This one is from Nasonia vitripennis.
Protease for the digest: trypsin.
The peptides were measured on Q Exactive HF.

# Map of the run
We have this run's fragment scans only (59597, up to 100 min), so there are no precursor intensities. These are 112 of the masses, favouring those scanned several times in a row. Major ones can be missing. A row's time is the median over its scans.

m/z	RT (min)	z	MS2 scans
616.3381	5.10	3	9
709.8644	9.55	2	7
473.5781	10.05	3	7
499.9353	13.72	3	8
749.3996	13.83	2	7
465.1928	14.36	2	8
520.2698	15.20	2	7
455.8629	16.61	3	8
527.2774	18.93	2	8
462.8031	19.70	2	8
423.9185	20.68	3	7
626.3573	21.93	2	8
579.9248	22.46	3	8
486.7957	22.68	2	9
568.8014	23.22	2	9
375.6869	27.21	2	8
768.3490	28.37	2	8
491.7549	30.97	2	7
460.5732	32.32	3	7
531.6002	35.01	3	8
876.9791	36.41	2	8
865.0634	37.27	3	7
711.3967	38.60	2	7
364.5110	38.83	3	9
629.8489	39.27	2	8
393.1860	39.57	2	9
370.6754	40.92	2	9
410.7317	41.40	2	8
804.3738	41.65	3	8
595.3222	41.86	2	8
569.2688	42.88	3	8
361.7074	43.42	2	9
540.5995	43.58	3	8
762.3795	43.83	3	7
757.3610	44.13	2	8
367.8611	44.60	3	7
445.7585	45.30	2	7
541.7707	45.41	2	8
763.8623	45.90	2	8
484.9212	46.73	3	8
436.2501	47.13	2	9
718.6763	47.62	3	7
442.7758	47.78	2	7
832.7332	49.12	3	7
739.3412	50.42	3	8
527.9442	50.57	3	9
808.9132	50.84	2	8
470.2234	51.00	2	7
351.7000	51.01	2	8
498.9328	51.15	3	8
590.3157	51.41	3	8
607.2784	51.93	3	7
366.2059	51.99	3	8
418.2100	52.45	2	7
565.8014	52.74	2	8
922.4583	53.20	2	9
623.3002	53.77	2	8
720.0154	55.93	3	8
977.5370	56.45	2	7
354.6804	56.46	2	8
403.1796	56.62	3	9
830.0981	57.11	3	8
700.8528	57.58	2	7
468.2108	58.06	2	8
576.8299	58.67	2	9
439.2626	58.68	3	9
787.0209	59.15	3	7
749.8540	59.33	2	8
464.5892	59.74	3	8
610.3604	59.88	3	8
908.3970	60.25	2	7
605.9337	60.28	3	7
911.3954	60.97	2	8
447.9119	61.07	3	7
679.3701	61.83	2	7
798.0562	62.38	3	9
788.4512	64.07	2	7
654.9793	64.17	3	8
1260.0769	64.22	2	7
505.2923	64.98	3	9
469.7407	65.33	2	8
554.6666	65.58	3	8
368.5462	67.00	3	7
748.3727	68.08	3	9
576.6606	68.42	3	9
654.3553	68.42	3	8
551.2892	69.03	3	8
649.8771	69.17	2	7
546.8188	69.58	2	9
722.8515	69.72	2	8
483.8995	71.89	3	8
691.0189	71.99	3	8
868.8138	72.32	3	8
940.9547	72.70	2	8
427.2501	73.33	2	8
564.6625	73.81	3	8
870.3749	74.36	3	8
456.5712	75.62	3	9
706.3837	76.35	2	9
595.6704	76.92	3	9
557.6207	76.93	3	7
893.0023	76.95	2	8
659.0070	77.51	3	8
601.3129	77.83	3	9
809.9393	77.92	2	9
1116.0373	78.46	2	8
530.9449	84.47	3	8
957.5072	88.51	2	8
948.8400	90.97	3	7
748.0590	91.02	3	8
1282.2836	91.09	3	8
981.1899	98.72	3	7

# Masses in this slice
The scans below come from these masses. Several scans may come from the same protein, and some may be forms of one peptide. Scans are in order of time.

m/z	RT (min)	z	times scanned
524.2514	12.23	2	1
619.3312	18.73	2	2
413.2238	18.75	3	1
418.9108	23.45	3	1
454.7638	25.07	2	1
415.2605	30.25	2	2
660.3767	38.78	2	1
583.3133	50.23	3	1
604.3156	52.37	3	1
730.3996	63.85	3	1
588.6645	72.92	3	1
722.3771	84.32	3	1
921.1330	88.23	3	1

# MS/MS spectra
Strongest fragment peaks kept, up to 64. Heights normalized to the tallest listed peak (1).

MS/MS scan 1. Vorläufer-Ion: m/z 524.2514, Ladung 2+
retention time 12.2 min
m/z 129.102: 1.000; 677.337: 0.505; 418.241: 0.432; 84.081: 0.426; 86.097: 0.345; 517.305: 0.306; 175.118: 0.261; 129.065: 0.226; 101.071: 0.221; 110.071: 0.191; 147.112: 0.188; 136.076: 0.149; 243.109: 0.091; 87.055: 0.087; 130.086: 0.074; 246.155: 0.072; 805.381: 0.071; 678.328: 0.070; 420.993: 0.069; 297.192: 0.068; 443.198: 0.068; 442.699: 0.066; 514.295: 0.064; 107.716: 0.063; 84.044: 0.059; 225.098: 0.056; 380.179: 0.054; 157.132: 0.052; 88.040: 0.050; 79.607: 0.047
Interpretation: GANQC(cam)VTAAR
Confidence in the match: 99%
Lower-ranked matches: none
Fragment matches:
ion	m/z
y6	677.337
y4	418.241
y5	517.305
y1	175.118
b2	129.065
a2	101.071
b3	243.109
imm. N	87.055
y2	246.155
imm. Q-NH3	84.044
b3-H2O	225.098

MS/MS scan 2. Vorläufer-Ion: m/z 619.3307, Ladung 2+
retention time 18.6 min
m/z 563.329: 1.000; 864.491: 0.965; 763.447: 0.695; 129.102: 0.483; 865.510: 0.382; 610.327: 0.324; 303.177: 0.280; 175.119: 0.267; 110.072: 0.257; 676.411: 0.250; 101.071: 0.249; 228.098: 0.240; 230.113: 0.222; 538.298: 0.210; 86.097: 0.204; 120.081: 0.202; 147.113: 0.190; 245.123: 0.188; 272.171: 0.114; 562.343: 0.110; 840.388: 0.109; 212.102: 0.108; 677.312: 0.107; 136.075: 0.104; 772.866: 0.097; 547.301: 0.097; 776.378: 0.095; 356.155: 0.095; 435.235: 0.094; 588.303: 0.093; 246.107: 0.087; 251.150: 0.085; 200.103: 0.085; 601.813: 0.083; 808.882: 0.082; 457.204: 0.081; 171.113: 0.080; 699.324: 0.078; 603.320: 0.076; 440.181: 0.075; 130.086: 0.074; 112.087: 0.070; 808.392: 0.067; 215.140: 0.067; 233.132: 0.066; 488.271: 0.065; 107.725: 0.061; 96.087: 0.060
Interpretation: SGTQTSLPYRK
Confidence in the match: 99%
Lower-ranked matches: none
Fragment matches:
ion	m/z
y4	563.329
y7	864.491
y6	763.447
y1-H2O	129.102
prec-H2O²⁺	610.327
y5	676.411
imm. Q	101.071
b3-H2O	228.098
int(TQ)	230.113
y9-H2O²⁺	538.298
imm. L/I	86.097
y1	147.113
int(TQ-H2O)	212.102
imm. Y	136.075
y9²⁺	547.301
b4-H2O	356.155
b3	246.107
b5-H2O	457.204
y1-NH3	130.086
imm. R-NH3	112.087
y8-NH3²⁺	488.271

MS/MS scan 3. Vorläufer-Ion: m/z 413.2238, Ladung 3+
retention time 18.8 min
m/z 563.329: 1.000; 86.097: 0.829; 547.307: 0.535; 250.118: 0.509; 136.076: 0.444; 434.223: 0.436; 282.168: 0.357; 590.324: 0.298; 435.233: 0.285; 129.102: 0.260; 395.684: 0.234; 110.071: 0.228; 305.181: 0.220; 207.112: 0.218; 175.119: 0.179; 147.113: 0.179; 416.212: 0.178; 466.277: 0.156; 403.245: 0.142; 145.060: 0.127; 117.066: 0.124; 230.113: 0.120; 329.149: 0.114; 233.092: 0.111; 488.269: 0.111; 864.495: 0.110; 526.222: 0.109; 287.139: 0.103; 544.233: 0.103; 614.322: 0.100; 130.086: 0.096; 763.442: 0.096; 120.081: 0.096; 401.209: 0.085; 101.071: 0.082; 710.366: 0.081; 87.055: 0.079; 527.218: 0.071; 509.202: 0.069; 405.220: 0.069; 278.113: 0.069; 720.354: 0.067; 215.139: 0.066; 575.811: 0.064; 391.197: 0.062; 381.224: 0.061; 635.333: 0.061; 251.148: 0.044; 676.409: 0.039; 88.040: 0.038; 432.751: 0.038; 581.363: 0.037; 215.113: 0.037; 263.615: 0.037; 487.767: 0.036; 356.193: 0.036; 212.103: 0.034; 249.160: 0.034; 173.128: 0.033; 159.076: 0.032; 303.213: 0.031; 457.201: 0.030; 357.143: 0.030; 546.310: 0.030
The same neutral mass as scan 2, at another charge and at about the same time. Recurring here: that scan's y1, y4, y5, y6, y7 and y9²⁺.
Interpretation: SGTQTSLPYRK
Confidence in the match: 99%
Lower-ranked matches: none
Fragment matches:
ion	m/z
y4	563.329
imm. L/I	86.097
y9²⁺	547.307
imm. Y	136.076
y4²⁺	282.168
y1-H2O	129.102
y1	147.113
y3	466.277
b2	145.060
a2	117.066
int(TQ)	230.113
y8-NH3²⁺	488.269
y7	864.495
b6-H2O	544.233
y1-NH3	130.086
y6	763.442
imm. Q	101.071
y10²⁺	575.811
y5	676.409
y7²⁺	432.751
y8-H2O²⁺	487.767
int(TQ-H2O)	212.103
int(GT)	159.076
y2	303.213
b5-H2O	457.201
b4-NH3	357.143
y4-NH3	546.310
Probable second peptide in the scan: NYIEGTK (2+, m/z 412.71): b2 278.113, y3 305.181, b3 391.197, y4 434.223, y6 710.366

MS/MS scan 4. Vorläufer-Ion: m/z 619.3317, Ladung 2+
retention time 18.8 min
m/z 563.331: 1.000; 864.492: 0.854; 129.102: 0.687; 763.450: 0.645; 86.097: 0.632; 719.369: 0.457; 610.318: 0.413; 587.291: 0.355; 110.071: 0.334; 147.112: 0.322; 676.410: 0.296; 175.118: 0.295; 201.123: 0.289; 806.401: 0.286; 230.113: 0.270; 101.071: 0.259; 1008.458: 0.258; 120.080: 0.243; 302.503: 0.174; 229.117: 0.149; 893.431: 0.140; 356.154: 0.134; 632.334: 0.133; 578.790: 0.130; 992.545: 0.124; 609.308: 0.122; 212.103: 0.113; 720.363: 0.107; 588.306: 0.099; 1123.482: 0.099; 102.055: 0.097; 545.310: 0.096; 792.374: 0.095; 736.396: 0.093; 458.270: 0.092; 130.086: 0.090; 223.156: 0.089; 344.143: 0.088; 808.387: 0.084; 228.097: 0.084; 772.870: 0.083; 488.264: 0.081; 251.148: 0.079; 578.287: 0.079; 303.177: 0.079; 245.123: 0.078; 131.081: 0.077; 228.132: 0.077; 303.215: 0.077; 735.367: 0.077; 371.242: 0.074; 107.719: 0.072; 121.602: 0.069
Same neutral mass as scan 3, at another charge and at about the same time. Recurring here: that scan's y1, y2, y4, y5, y6 and y7.
Interpretation: SGTQTSLPYRK
Confidence in the match: 99%
Lower-ranked matches: none
Fragment matches:
ion	m/z
y4	563.331
y7	864.492
y1-H2O	129.102
y6	763.450
imm. L/I	86.097
prec-H2O²⁺	610.318
y1	147.112
y5	676.410
int(SL)	201.123
int(TQ)	230.113
imm. Q	101.071
b4-H2O	356.154
y8	992.545
int(TQ-H2O)	212.103
y1-NH3	130.086
b3-H2O	228.097
y8-NH3²⁺	488.264
y2	303.215

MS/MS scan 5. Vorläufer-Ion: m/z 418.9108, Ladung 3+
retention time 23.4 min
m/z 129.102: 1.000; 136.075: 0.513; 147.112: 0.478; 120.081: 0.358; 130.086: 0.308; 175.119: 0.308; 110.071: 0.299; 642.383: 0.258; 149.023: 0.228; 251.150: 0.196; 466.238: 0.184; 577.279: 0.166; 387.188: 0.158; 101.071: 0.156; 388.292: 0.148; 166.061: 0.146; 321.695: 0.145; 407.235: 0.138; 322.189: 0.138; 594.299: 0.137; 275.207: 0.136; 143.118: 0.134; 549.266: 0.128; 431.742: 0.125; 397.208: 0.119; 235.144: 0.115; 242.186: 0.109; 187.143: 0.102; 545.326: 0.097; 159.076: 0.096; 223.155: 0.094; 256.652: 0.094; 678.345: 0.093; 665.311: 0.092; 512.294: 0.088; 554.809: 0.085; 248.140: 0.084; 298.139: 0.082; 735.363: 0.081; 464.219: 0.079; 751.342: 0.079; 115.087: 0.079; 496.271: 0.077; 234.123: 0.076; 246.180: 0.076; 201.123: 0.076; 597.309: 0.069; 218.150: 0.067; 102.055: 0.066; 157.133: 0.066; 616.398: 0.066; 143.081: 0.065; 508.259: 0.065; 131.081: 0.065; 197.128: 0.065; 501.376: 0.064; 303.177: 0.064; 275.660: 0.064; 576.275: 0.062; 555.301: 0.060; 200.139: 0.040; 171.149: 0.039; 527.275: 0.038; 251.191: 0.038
Interpretation: KFVHTPAEVVK
Confidence in the match: 99%
Lower-ranked matches: none
Fragment matches:
ion	m/z
y1-H2O	129.102
y1	147.112
imm. F	120.081
y1-NH3	130.086
imm. H	110.071
y6	642.383
y6²⁺	321.695
y8-H2O²⁺	431.742
int(PAEV)	397.208
y5	545.326
b4²⁺	256.652
b4	512.294
b10²⁺	554.809
b4-NH3²⁺	248.140
int(PAE)	298.139
b9-H2O²⁺	496.271
y2	246.180
imm. E	102.055
y10-NH3²⁺	555.301
Probable second peptide in the scan: LHAADQDILKK (3+, m/z 417.91): b2 251.150, y2 275.207, b3 322.189, y3 388.292, y4 501.376, y5 616.398

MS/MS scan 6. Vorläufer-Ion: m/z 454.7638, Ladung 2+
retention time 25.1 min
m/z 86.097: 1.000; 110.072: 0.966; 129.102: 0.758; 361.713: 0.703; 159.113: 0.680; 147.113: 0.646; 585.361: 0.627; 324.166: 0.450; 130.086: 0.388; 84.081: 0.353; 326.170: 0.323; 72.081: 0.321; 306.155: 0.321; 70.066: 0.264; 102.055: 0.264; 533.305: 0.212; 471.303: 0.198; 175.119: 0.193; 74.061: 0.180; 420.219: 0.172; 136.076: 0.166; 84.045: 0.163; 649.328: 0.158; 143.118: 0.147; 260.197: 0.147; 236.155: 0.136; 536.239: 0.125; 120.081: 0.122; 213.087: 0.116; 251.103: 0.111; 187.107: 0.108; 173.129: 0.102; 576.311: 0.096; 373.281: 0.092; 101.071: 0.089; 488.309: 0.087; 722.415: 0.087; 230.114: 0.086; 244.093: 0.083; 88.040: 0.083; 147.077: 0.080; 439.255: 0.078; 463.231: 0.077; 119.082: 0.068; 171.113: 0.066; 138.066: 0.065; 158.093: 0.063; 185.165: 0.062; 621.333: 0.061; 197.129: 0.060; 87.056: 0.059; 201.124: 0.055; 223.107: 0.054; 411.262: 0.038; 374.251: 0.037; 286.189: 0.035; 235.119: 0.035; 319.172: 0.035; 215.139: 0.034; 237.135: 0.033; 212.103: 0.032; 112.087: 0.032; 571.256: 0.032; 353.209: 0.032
Interpretation: SVHPDILK
Confidence in the match: 99%
Lower-ranked matches: none
Fragment matches:
ion	m/z
imm. L/I	86.097
imm. H	110.072
y1-H2O	129.102
y6²⁺	361.713
a2	159.113
y1	147.113
y5	585.361
b3	324.166
y1-NH3	130.086
imm. K-NH3	84.081
int(PDI)	326.170
imm. V	72.081
b3-H2O	306.155
imm. P	70.066
b6	649.328
y2	260.197
b5	536.239
int(PD)	213.087
b2	187.107
y3	373.281
y4	488.309
y6	722.415
imm. D	88.040
int(PDIL)	439.255
int(HPDI)	463.231
a6	621.333
int(HP)	235.119
int(VH)	237.135

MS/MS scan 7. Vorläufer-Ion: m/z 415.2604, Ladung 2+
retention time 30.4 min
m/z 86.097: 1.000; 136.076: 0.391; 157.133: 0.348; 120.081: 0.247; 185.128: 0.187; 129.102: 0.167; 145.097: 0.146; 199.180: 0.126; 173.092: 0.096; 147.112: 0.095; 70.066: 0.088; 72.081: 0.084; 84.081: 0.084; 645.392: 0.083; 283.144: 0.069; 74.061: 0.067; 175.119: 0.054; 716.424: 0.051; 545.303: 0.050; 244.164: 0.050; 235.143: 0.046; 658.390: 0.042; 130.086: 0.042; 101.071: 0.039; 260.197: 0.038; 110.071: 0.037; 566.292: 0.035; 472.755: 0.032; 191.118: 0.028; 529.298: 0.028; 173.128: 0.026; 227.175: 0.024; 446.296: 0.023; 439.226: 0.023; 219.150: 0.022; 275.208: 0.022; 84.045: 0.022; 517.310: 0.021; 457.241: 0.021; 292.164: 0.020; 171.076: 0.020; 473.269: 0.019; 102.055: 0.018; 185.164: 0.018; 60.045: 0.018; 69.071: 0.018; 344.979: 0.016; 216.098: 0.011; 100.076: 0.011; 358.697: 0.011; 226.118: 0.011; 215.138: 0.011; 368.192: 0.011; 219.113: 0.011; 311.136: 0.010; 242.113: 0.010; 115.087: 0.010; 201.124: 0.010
Interpretation: IAAQSVLK
Confidence in the match: 98%
Lower-ranked matches: none
Fragment matches:
ion	m/z
imm. L/I	86.097
a2	157.133
b2	185.128
y1-H2O	129.102
y1	147.112
imm. V	72.081
imm. K-NH3	84.081
y6	645.392
y7	716.424
y1-NH3	130.086
imm. Q	101.071
y2	260.197
y4	446.296
imm. Q-NH3	84.045
imm. S	60.045
int(QS)	216.098
y4-NH3²⁺	215.138

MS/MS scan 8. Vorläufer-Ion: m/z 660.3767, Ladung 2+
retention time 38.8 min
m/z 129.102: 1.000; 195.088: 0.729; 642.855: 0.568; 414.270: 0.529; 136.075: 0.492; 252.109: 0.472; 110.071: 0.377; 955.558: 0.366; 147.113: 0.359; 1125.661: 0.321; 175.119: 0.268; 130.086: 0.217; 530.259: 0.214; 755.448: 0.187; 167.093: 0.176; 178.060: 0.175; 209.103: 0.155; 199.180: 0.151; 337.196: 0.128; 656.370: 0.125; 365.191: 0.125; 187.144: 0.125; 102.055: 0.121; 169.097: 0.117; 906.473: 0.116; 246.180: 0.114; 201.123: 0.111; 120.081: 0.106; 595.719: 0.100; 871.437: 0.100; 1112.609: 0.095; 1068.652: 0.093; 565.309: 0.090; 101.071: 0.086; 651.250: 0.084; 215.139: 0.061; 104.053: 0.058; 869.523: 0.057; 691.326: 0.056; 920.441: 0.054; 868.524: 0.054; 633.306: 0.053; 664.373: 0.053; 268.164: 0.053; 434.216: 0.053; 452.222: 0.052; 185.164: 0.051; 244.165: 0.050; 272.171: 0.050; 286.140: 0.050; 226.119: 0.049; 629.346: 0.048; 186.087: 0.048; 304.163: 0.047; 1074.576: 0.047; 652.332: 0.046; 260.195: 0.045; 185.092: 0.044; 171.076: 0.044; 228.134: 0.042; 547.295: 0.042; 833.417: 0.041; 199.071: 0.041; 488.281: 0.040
Interpretation: GHGISIVNGAPAVK
Confidence in the match: 99%
Lower-ranked matches: none
Fragment matches:
ion	m/z
y1-H2O	129.102
b2	195.088
y4	414.270
b3	252.109
imm. H	110.071
y10	955.558
y1	147.113
y12	1125.661
y1-NH3	130.086
y8	755.448
a2	167.093
a4	337.196
y7	656.370
b4	365.191
int(AP)	169.097
b10	906.473
y2	246.180
int(IS)	201.123
y11	1068.652
b6	565.309
y9 isotope	869.523
y9	868.524
b7	664.373
int(PAV)	268.164
b5-H2O	434.216
b5	452.222
int(GAP)	226.119
b12	1074.576
b6-H2O	547.295

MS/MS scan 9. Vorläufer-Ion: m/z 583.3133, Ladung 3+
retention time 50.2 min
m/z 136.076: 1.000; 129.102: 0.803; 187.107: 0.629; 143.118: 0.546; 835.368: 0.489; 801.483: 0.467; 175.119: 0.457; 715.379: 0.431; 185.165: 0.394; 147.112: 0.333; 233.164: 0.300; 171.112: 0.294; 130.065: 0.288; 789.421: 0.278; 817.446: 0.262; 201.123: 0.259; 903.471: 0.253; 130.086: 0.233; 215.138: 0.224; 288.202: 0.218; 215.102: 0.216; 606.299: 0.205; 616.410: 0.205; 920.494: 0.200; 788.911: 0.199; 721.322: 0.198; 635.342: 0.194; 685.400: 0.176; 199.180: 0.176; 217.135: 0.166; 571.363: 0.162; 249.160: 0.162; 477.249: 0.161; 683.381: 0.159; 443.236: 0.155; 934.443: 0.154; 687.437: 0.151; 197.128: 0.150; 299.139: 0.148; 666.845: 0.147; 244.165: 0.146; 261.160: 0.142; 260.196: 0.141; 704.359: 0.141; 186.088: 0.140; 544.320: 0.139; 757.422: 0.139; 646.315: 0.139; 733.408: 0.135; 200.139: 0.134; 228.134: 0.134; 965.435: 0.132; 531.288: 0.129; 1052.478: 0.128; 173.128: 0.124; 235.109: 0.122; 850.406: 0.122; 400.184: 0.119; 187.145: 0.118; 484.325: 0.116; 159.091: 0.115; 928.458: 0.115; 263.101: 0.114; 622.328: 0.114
Interpretation: AVFPNNEVLQNVM(ox)KK as its M+1 isotope
Confidence in the match: 80%
Lower-ranked matches: none
Fragment matches:
ion	m/z
y1-H2O	129.102
a2	143.118
y12²⁺	715.379
y1	147.112
b2	171.112
y1-NH3	130.086
y13²⁺	788.911
y5	635.342
y12-CH4SO²⁺	683.381
y11²⁺	666.845
y4²⁺	261.160

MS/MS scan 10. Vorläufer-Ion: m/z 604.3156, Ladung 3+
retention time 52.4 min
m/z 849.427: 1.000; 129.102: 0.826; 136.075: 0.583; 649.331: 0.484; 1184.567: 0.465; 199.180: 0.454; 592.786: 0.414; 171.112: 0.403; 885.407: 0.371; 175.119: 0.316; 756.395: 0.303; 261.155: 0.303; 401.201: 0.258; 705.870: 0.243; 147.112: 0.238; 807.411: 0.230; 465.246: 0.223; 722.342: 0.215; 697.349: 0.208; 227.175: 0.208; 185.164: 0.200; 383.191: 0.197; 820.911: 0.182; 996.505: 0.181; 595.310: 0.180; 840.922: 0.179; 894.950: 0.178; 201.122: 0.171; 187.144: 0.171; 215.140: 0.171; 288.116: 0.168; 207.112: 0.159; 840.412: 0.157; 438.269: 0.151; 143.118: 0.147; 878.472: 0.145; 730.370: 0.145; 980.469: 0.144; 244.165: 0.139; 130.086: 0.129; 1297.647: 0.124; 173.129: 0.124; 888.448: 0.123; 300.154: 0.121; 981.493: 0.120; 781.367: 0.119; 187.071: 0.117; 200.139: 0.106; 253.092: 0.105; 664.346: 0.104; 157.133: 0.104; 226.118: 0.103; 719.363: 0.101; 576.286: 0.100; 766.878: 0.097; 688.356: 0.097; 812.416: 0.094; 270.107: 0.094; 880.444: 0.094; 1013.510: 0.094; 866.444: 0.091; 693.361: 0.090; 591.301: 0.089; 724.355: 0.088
Interpretation: IGETLIGNKYEQGFGGK
Confidence in the match: 99%
Lower-ranked matches: none
Fragment matches:
ion	m/z
y16²⁺	849.427
y1-H2O	129.102
imm. Y	136.075
y12²⁺	649.331
y11	1184.567
int(LI-CO)	199.180
y11²⁺	592.786
b2	171.112
y8	885.407
y14²⁺	756.395
y3	261.155
b4	401.201
y13²⁺	705.870
y1	147.112
y5	465.246
y7	722.342
int(LI)	227.175
b4-H2O	383.191
y15²⁺	820.911
int(TL-CO)	187.144
int(TL)	215.140
int(GET)	288.116
y16-H2O²⁺	840.412
a2	143.118
y1-NH3	130.086
y12	1297.647
b3	300.154
int(GE)	187.071
int(GET-H2O)	270.107
y9	1013.510
b13-H2O²⁺	693.361

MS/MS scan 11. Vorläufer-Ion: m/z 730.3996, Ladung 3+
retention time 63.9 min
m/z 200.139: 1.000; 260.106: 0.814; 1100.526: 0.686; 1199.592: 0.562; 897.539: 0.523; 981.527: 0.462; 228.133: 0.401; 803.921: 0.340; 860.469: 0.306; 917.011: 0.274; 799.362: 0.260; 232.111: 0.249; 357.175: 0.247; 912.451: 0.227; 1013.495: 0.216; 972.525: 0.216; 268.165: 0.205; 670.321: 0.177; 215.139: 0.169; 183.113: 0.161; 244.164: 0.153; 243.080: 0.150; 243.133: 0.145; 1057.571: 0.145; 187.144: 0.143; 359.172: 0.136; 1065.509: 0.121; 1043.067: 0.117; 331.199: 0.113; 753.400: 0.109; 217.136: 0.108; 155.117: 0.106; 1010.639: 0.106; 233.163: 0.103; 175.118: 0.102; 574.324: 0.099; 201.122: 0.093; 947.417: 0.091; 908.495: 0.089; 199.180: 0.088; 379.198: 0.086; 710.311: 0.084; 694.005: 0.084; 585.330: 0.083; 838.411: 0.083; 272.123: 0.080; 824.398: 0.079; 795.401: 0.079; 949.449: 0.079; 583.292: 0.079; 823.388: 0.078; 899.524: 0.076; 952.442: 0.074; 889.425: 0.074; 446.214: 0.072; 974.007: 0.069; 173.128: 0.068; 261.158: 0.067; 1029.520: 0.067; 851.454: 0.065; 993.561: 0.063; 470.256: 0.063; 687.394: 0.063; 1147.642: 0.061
Interpretation: NIELLTEDNHLPIIKDSPK
Confidence in the match: 99%
Lower-ranked matches: none
Fragment matches:
ion	m/z
a2	200.139
y8	897.539
y17²⁺	981.527
b2	228.133
y14²⁺	803.921
y15²⁺	860.469
y16²⁺	917.011
b3	357.175
y17-H2O²⁺	972.525
int(LT)	215.139
y2	244.164
int(IE)	243.133
int(LT-CO)	187.144
y3	331.199
y13²⁺	753.400
y9	1010.639
y5	574.324
y16-NH3²⁺	908.495
y14-NH3²⁺	795.401
y15-H2O²⁺	851.454
b4	470.256
y6	687.394
Probable second peptide in the scan: VC(cam)VSTIESGFMTK (2+, m/z 729.85): b2 260.106, b3 359.172, y3 379.198, y5 583.292, y6 670.321, y7 799.362, y8 912.451, y9 1013.495, y10 1100.526, y11 1199.592

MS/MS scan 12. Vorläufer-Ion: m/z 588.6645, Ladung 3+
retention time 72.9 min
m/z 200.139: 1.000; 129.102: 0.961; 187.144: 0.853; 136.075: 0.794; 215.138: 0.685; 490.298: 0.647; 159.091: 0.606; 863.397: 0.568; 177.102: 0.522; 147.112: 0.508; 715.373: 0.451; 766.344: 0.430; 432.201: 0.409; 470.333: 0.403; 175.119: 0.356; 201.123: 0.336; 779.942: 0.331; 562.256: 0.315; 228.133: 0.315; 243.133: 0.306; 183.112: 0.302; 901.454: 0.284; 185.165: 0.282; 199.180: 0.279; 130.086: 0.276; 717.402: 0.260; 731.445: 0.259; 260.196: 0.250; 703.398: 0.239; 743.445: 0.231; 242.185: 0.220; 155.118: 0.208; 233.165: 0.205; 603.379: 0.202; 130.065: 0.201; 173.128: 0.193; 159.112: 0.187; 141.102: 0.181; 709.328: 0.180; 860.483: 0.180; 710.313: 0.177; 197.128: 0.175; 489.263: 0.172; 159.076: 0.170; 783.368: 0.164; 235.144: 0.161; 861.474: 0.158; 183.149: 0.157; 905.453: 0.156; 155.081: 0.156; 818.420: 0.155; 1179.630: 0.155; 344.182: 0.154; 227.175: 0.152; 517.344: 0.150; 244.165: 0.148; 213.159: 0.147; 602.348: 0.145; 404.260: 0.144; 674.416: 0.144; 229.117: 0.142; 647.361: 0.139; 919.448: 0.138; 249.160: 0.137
Interpretation: NIELLTEDNHLPIIK as its M+2 isotope
Confidence in the match: 95%
Lower-ranked matches: none
Fragment matches:
ion	m/z
a2	200.139
y1-H2O	129.102
y3²⁺	187.144
y1	147.112
y4	470.333
b2	228.133
y1-NH3	130.086
y2	260.196
y12²⁺	703.398
y2-H2O	242.185
y10	1179.630
int(LTE)	344.182

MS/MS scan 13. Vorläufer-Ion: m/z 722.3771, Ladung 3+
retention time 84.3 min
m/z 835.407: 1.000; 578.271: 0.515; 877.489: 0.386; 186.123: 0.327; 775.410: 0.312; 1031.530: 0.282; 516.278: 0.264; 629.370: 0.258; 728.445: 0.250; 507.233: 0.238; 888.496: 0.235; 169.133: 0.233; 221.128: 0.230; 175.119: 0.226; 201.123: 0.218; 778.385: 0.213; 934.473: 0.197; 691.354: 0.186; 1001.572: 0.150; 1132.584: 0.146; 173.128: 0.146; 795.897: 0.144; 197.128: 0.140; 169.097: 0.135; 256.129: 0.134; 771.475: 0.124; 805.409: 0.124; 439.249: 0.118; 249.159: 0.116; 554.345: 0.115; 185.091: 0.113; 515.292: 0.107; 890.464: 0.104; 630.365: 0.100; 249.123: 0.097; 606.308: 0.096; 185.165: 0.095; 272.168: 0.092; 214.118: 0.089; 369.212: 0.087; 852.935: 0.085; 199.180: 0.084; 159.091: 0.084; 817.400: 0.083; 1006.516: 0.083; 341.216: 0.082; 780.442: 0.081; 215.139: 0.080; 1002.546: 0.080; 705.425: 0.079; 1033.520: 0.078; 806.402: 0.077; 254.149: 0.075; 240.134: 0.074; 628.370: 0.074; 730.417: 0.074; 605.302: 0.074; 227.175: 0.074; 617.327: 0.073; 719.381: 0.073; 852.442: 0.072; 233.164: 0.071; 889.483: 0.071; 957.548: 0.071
Interpretation: SPALFLVSTTDPVGSLASNMR as its M+2 isotope
Confidence in the match: 99%
Lower-ranked matches: none
Fragment matches:
ion	m/z
y8	835.407
y5	578.271
y10	1031.530
b5	516.278
b6	629.370
y4	507.233
int(PV-CO)	169.133
y1	175.119
int(SL)	201.123
y7	778.385
y9	934.473
y6	691.354
b11	1132.584
int(SL-CO)	173.128
int(PV)	197.128
int(PA)	169.097
b3	256.129
b2	185.091
b4	369.212
y8-H2O	817.400
a4	341.216
int(PVG)	254.149

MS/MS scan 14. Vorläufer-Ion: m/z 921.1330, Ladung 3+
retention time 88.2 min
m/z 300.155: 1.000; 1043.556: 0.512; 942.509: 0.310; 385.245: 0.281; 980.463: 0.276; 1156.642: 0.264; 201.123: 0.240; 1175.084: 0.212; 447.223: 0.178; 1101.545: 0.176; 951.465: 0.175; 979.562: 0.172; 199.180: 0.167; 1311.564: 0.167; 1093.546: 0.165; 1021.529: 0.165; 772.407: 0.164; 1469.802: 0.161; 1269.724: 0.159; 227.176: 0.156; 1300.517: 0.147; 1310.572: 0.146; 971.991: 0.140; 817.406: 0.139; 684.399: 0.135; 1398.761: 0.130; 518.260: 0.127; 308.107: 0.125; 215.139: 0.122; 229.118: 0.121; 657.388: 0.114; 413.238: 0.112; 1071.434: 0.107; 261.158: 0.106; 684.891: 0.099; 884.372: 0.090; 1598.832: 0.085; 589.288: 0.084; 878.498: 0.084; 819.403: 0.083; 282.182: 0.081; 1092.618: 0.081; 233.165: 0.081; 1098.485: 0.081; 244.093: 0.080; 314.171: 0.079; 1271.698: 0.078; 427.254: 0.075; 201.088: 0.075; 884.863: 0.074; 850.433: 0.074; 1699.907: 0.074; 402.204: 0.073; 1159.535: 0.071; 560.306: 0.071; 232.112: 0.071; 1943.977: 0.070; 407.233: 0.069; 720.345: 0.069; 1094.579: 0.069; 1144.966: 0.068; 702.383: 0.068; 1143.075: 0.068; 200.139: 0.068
Interpretation: LADIFC(cam)VNETEAELITGIDHLM(ox)LK
Confidence in the match: 98%
Lower-ranked matches: none
Fragment matches:
ion	m/z
b3	300.155
y9	1043.556
y8	942.509
a4	385.245
y10	1156.642
int(DI-CO)	201.123
y20²⁺	1175.084
int(ADIF)	447.223
y19²⁺	1101.545
y9-CH4SO	979.562
int(LI-CO)	199.180
y18²⁺	1021.529
y6	772.407
y13	1469.802
y11	1269.724
int(LI)	227.176
y17²⁺	971.991
y12	1398.761
int(FC(cam))	308.107
int(IT)	215.139
int(DI)	229.118
y5	657.388
b4	413.238
int(IF)	261.158
y14	1598.832
b7	819.403
int(IF-CO)	233.165
int(NE)	244.093
int(AEL)	314.171
int(AELI)	427.254
int(EA)	201.088
y15	1699.907
b5	560.306
y3	407.233
b6	720.345
y20-CH4SO²⁺	1143.075

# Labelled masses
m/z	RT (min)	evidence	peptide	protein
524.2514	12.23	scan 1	GANQC(cam)VTAAR	Ribokinase (A0A7M7LIW0)
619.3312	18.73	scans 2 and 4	SGTQTSLPYRK	Ribokinase (A0A7M7LIW0)
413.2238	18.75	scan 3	SGTQTSLPYRK	Ribokinase (A0A7M7LIW0)
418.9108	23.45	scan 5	KFVHTPAEVVK	Ribokinase (A0A7M7LIW0)
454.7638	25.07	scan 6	SVHPDILK	Ribokinase (A0A7M7LIW0)
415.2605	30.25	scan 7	IAAQSVLK	Ribokinase (A0A7M7LIW0)
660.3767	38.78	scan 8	GHGISIVNGAPAVK	Ribokinase (A0A7M7LIW0)
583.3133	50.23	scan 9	AVFPNNEVLQNVM(ox)KK as its M+1 isotope (uncertain)	Transmembrane protein 53 (A0A7M7ISZ8), if the peptide is right
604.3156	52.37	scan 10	IGETLIGNKYEQGFGGK	Ribokinase (A0A7M7LIW0)
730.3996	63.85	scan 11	NIELLTEDNHLPIIKDSPK	Transmembrane protein 53 (A0A7M7ISZ8)
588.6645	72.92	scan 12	NIELLTEDNHLPIIK as its M+2 isotope	Transmembrane protein 53 (A0A7M7ISZ8)
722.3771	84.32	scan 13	SPALFLVSTTDPVGSLASNMR as its M+2 isotope	Transmembrane protein 53 (A0A7M7ISZ8)
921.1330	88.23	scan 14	LADIFC(cam)VNETEAELITGIDHLM(ox)LK	Ribokinase (A0A7M7LIW0)

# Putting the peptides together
- Scans 1, 2, 3, 4, 5, 6, 7, 8, 10 and 14: 8 peptides of Ribokinase (100115590, A0A7M7LIW0). These scans cover residues 25-51, 156-201, 236-246 and 283-301 of its 309 residues.
- Scans 11, 12 and 13: 3 peptides of Transmembrane protein 53 (100122957, A0A7M7ISZ8). These scans cover residues 51-69 and 247-267 of its 324 residues. Scan 9 may belong here too.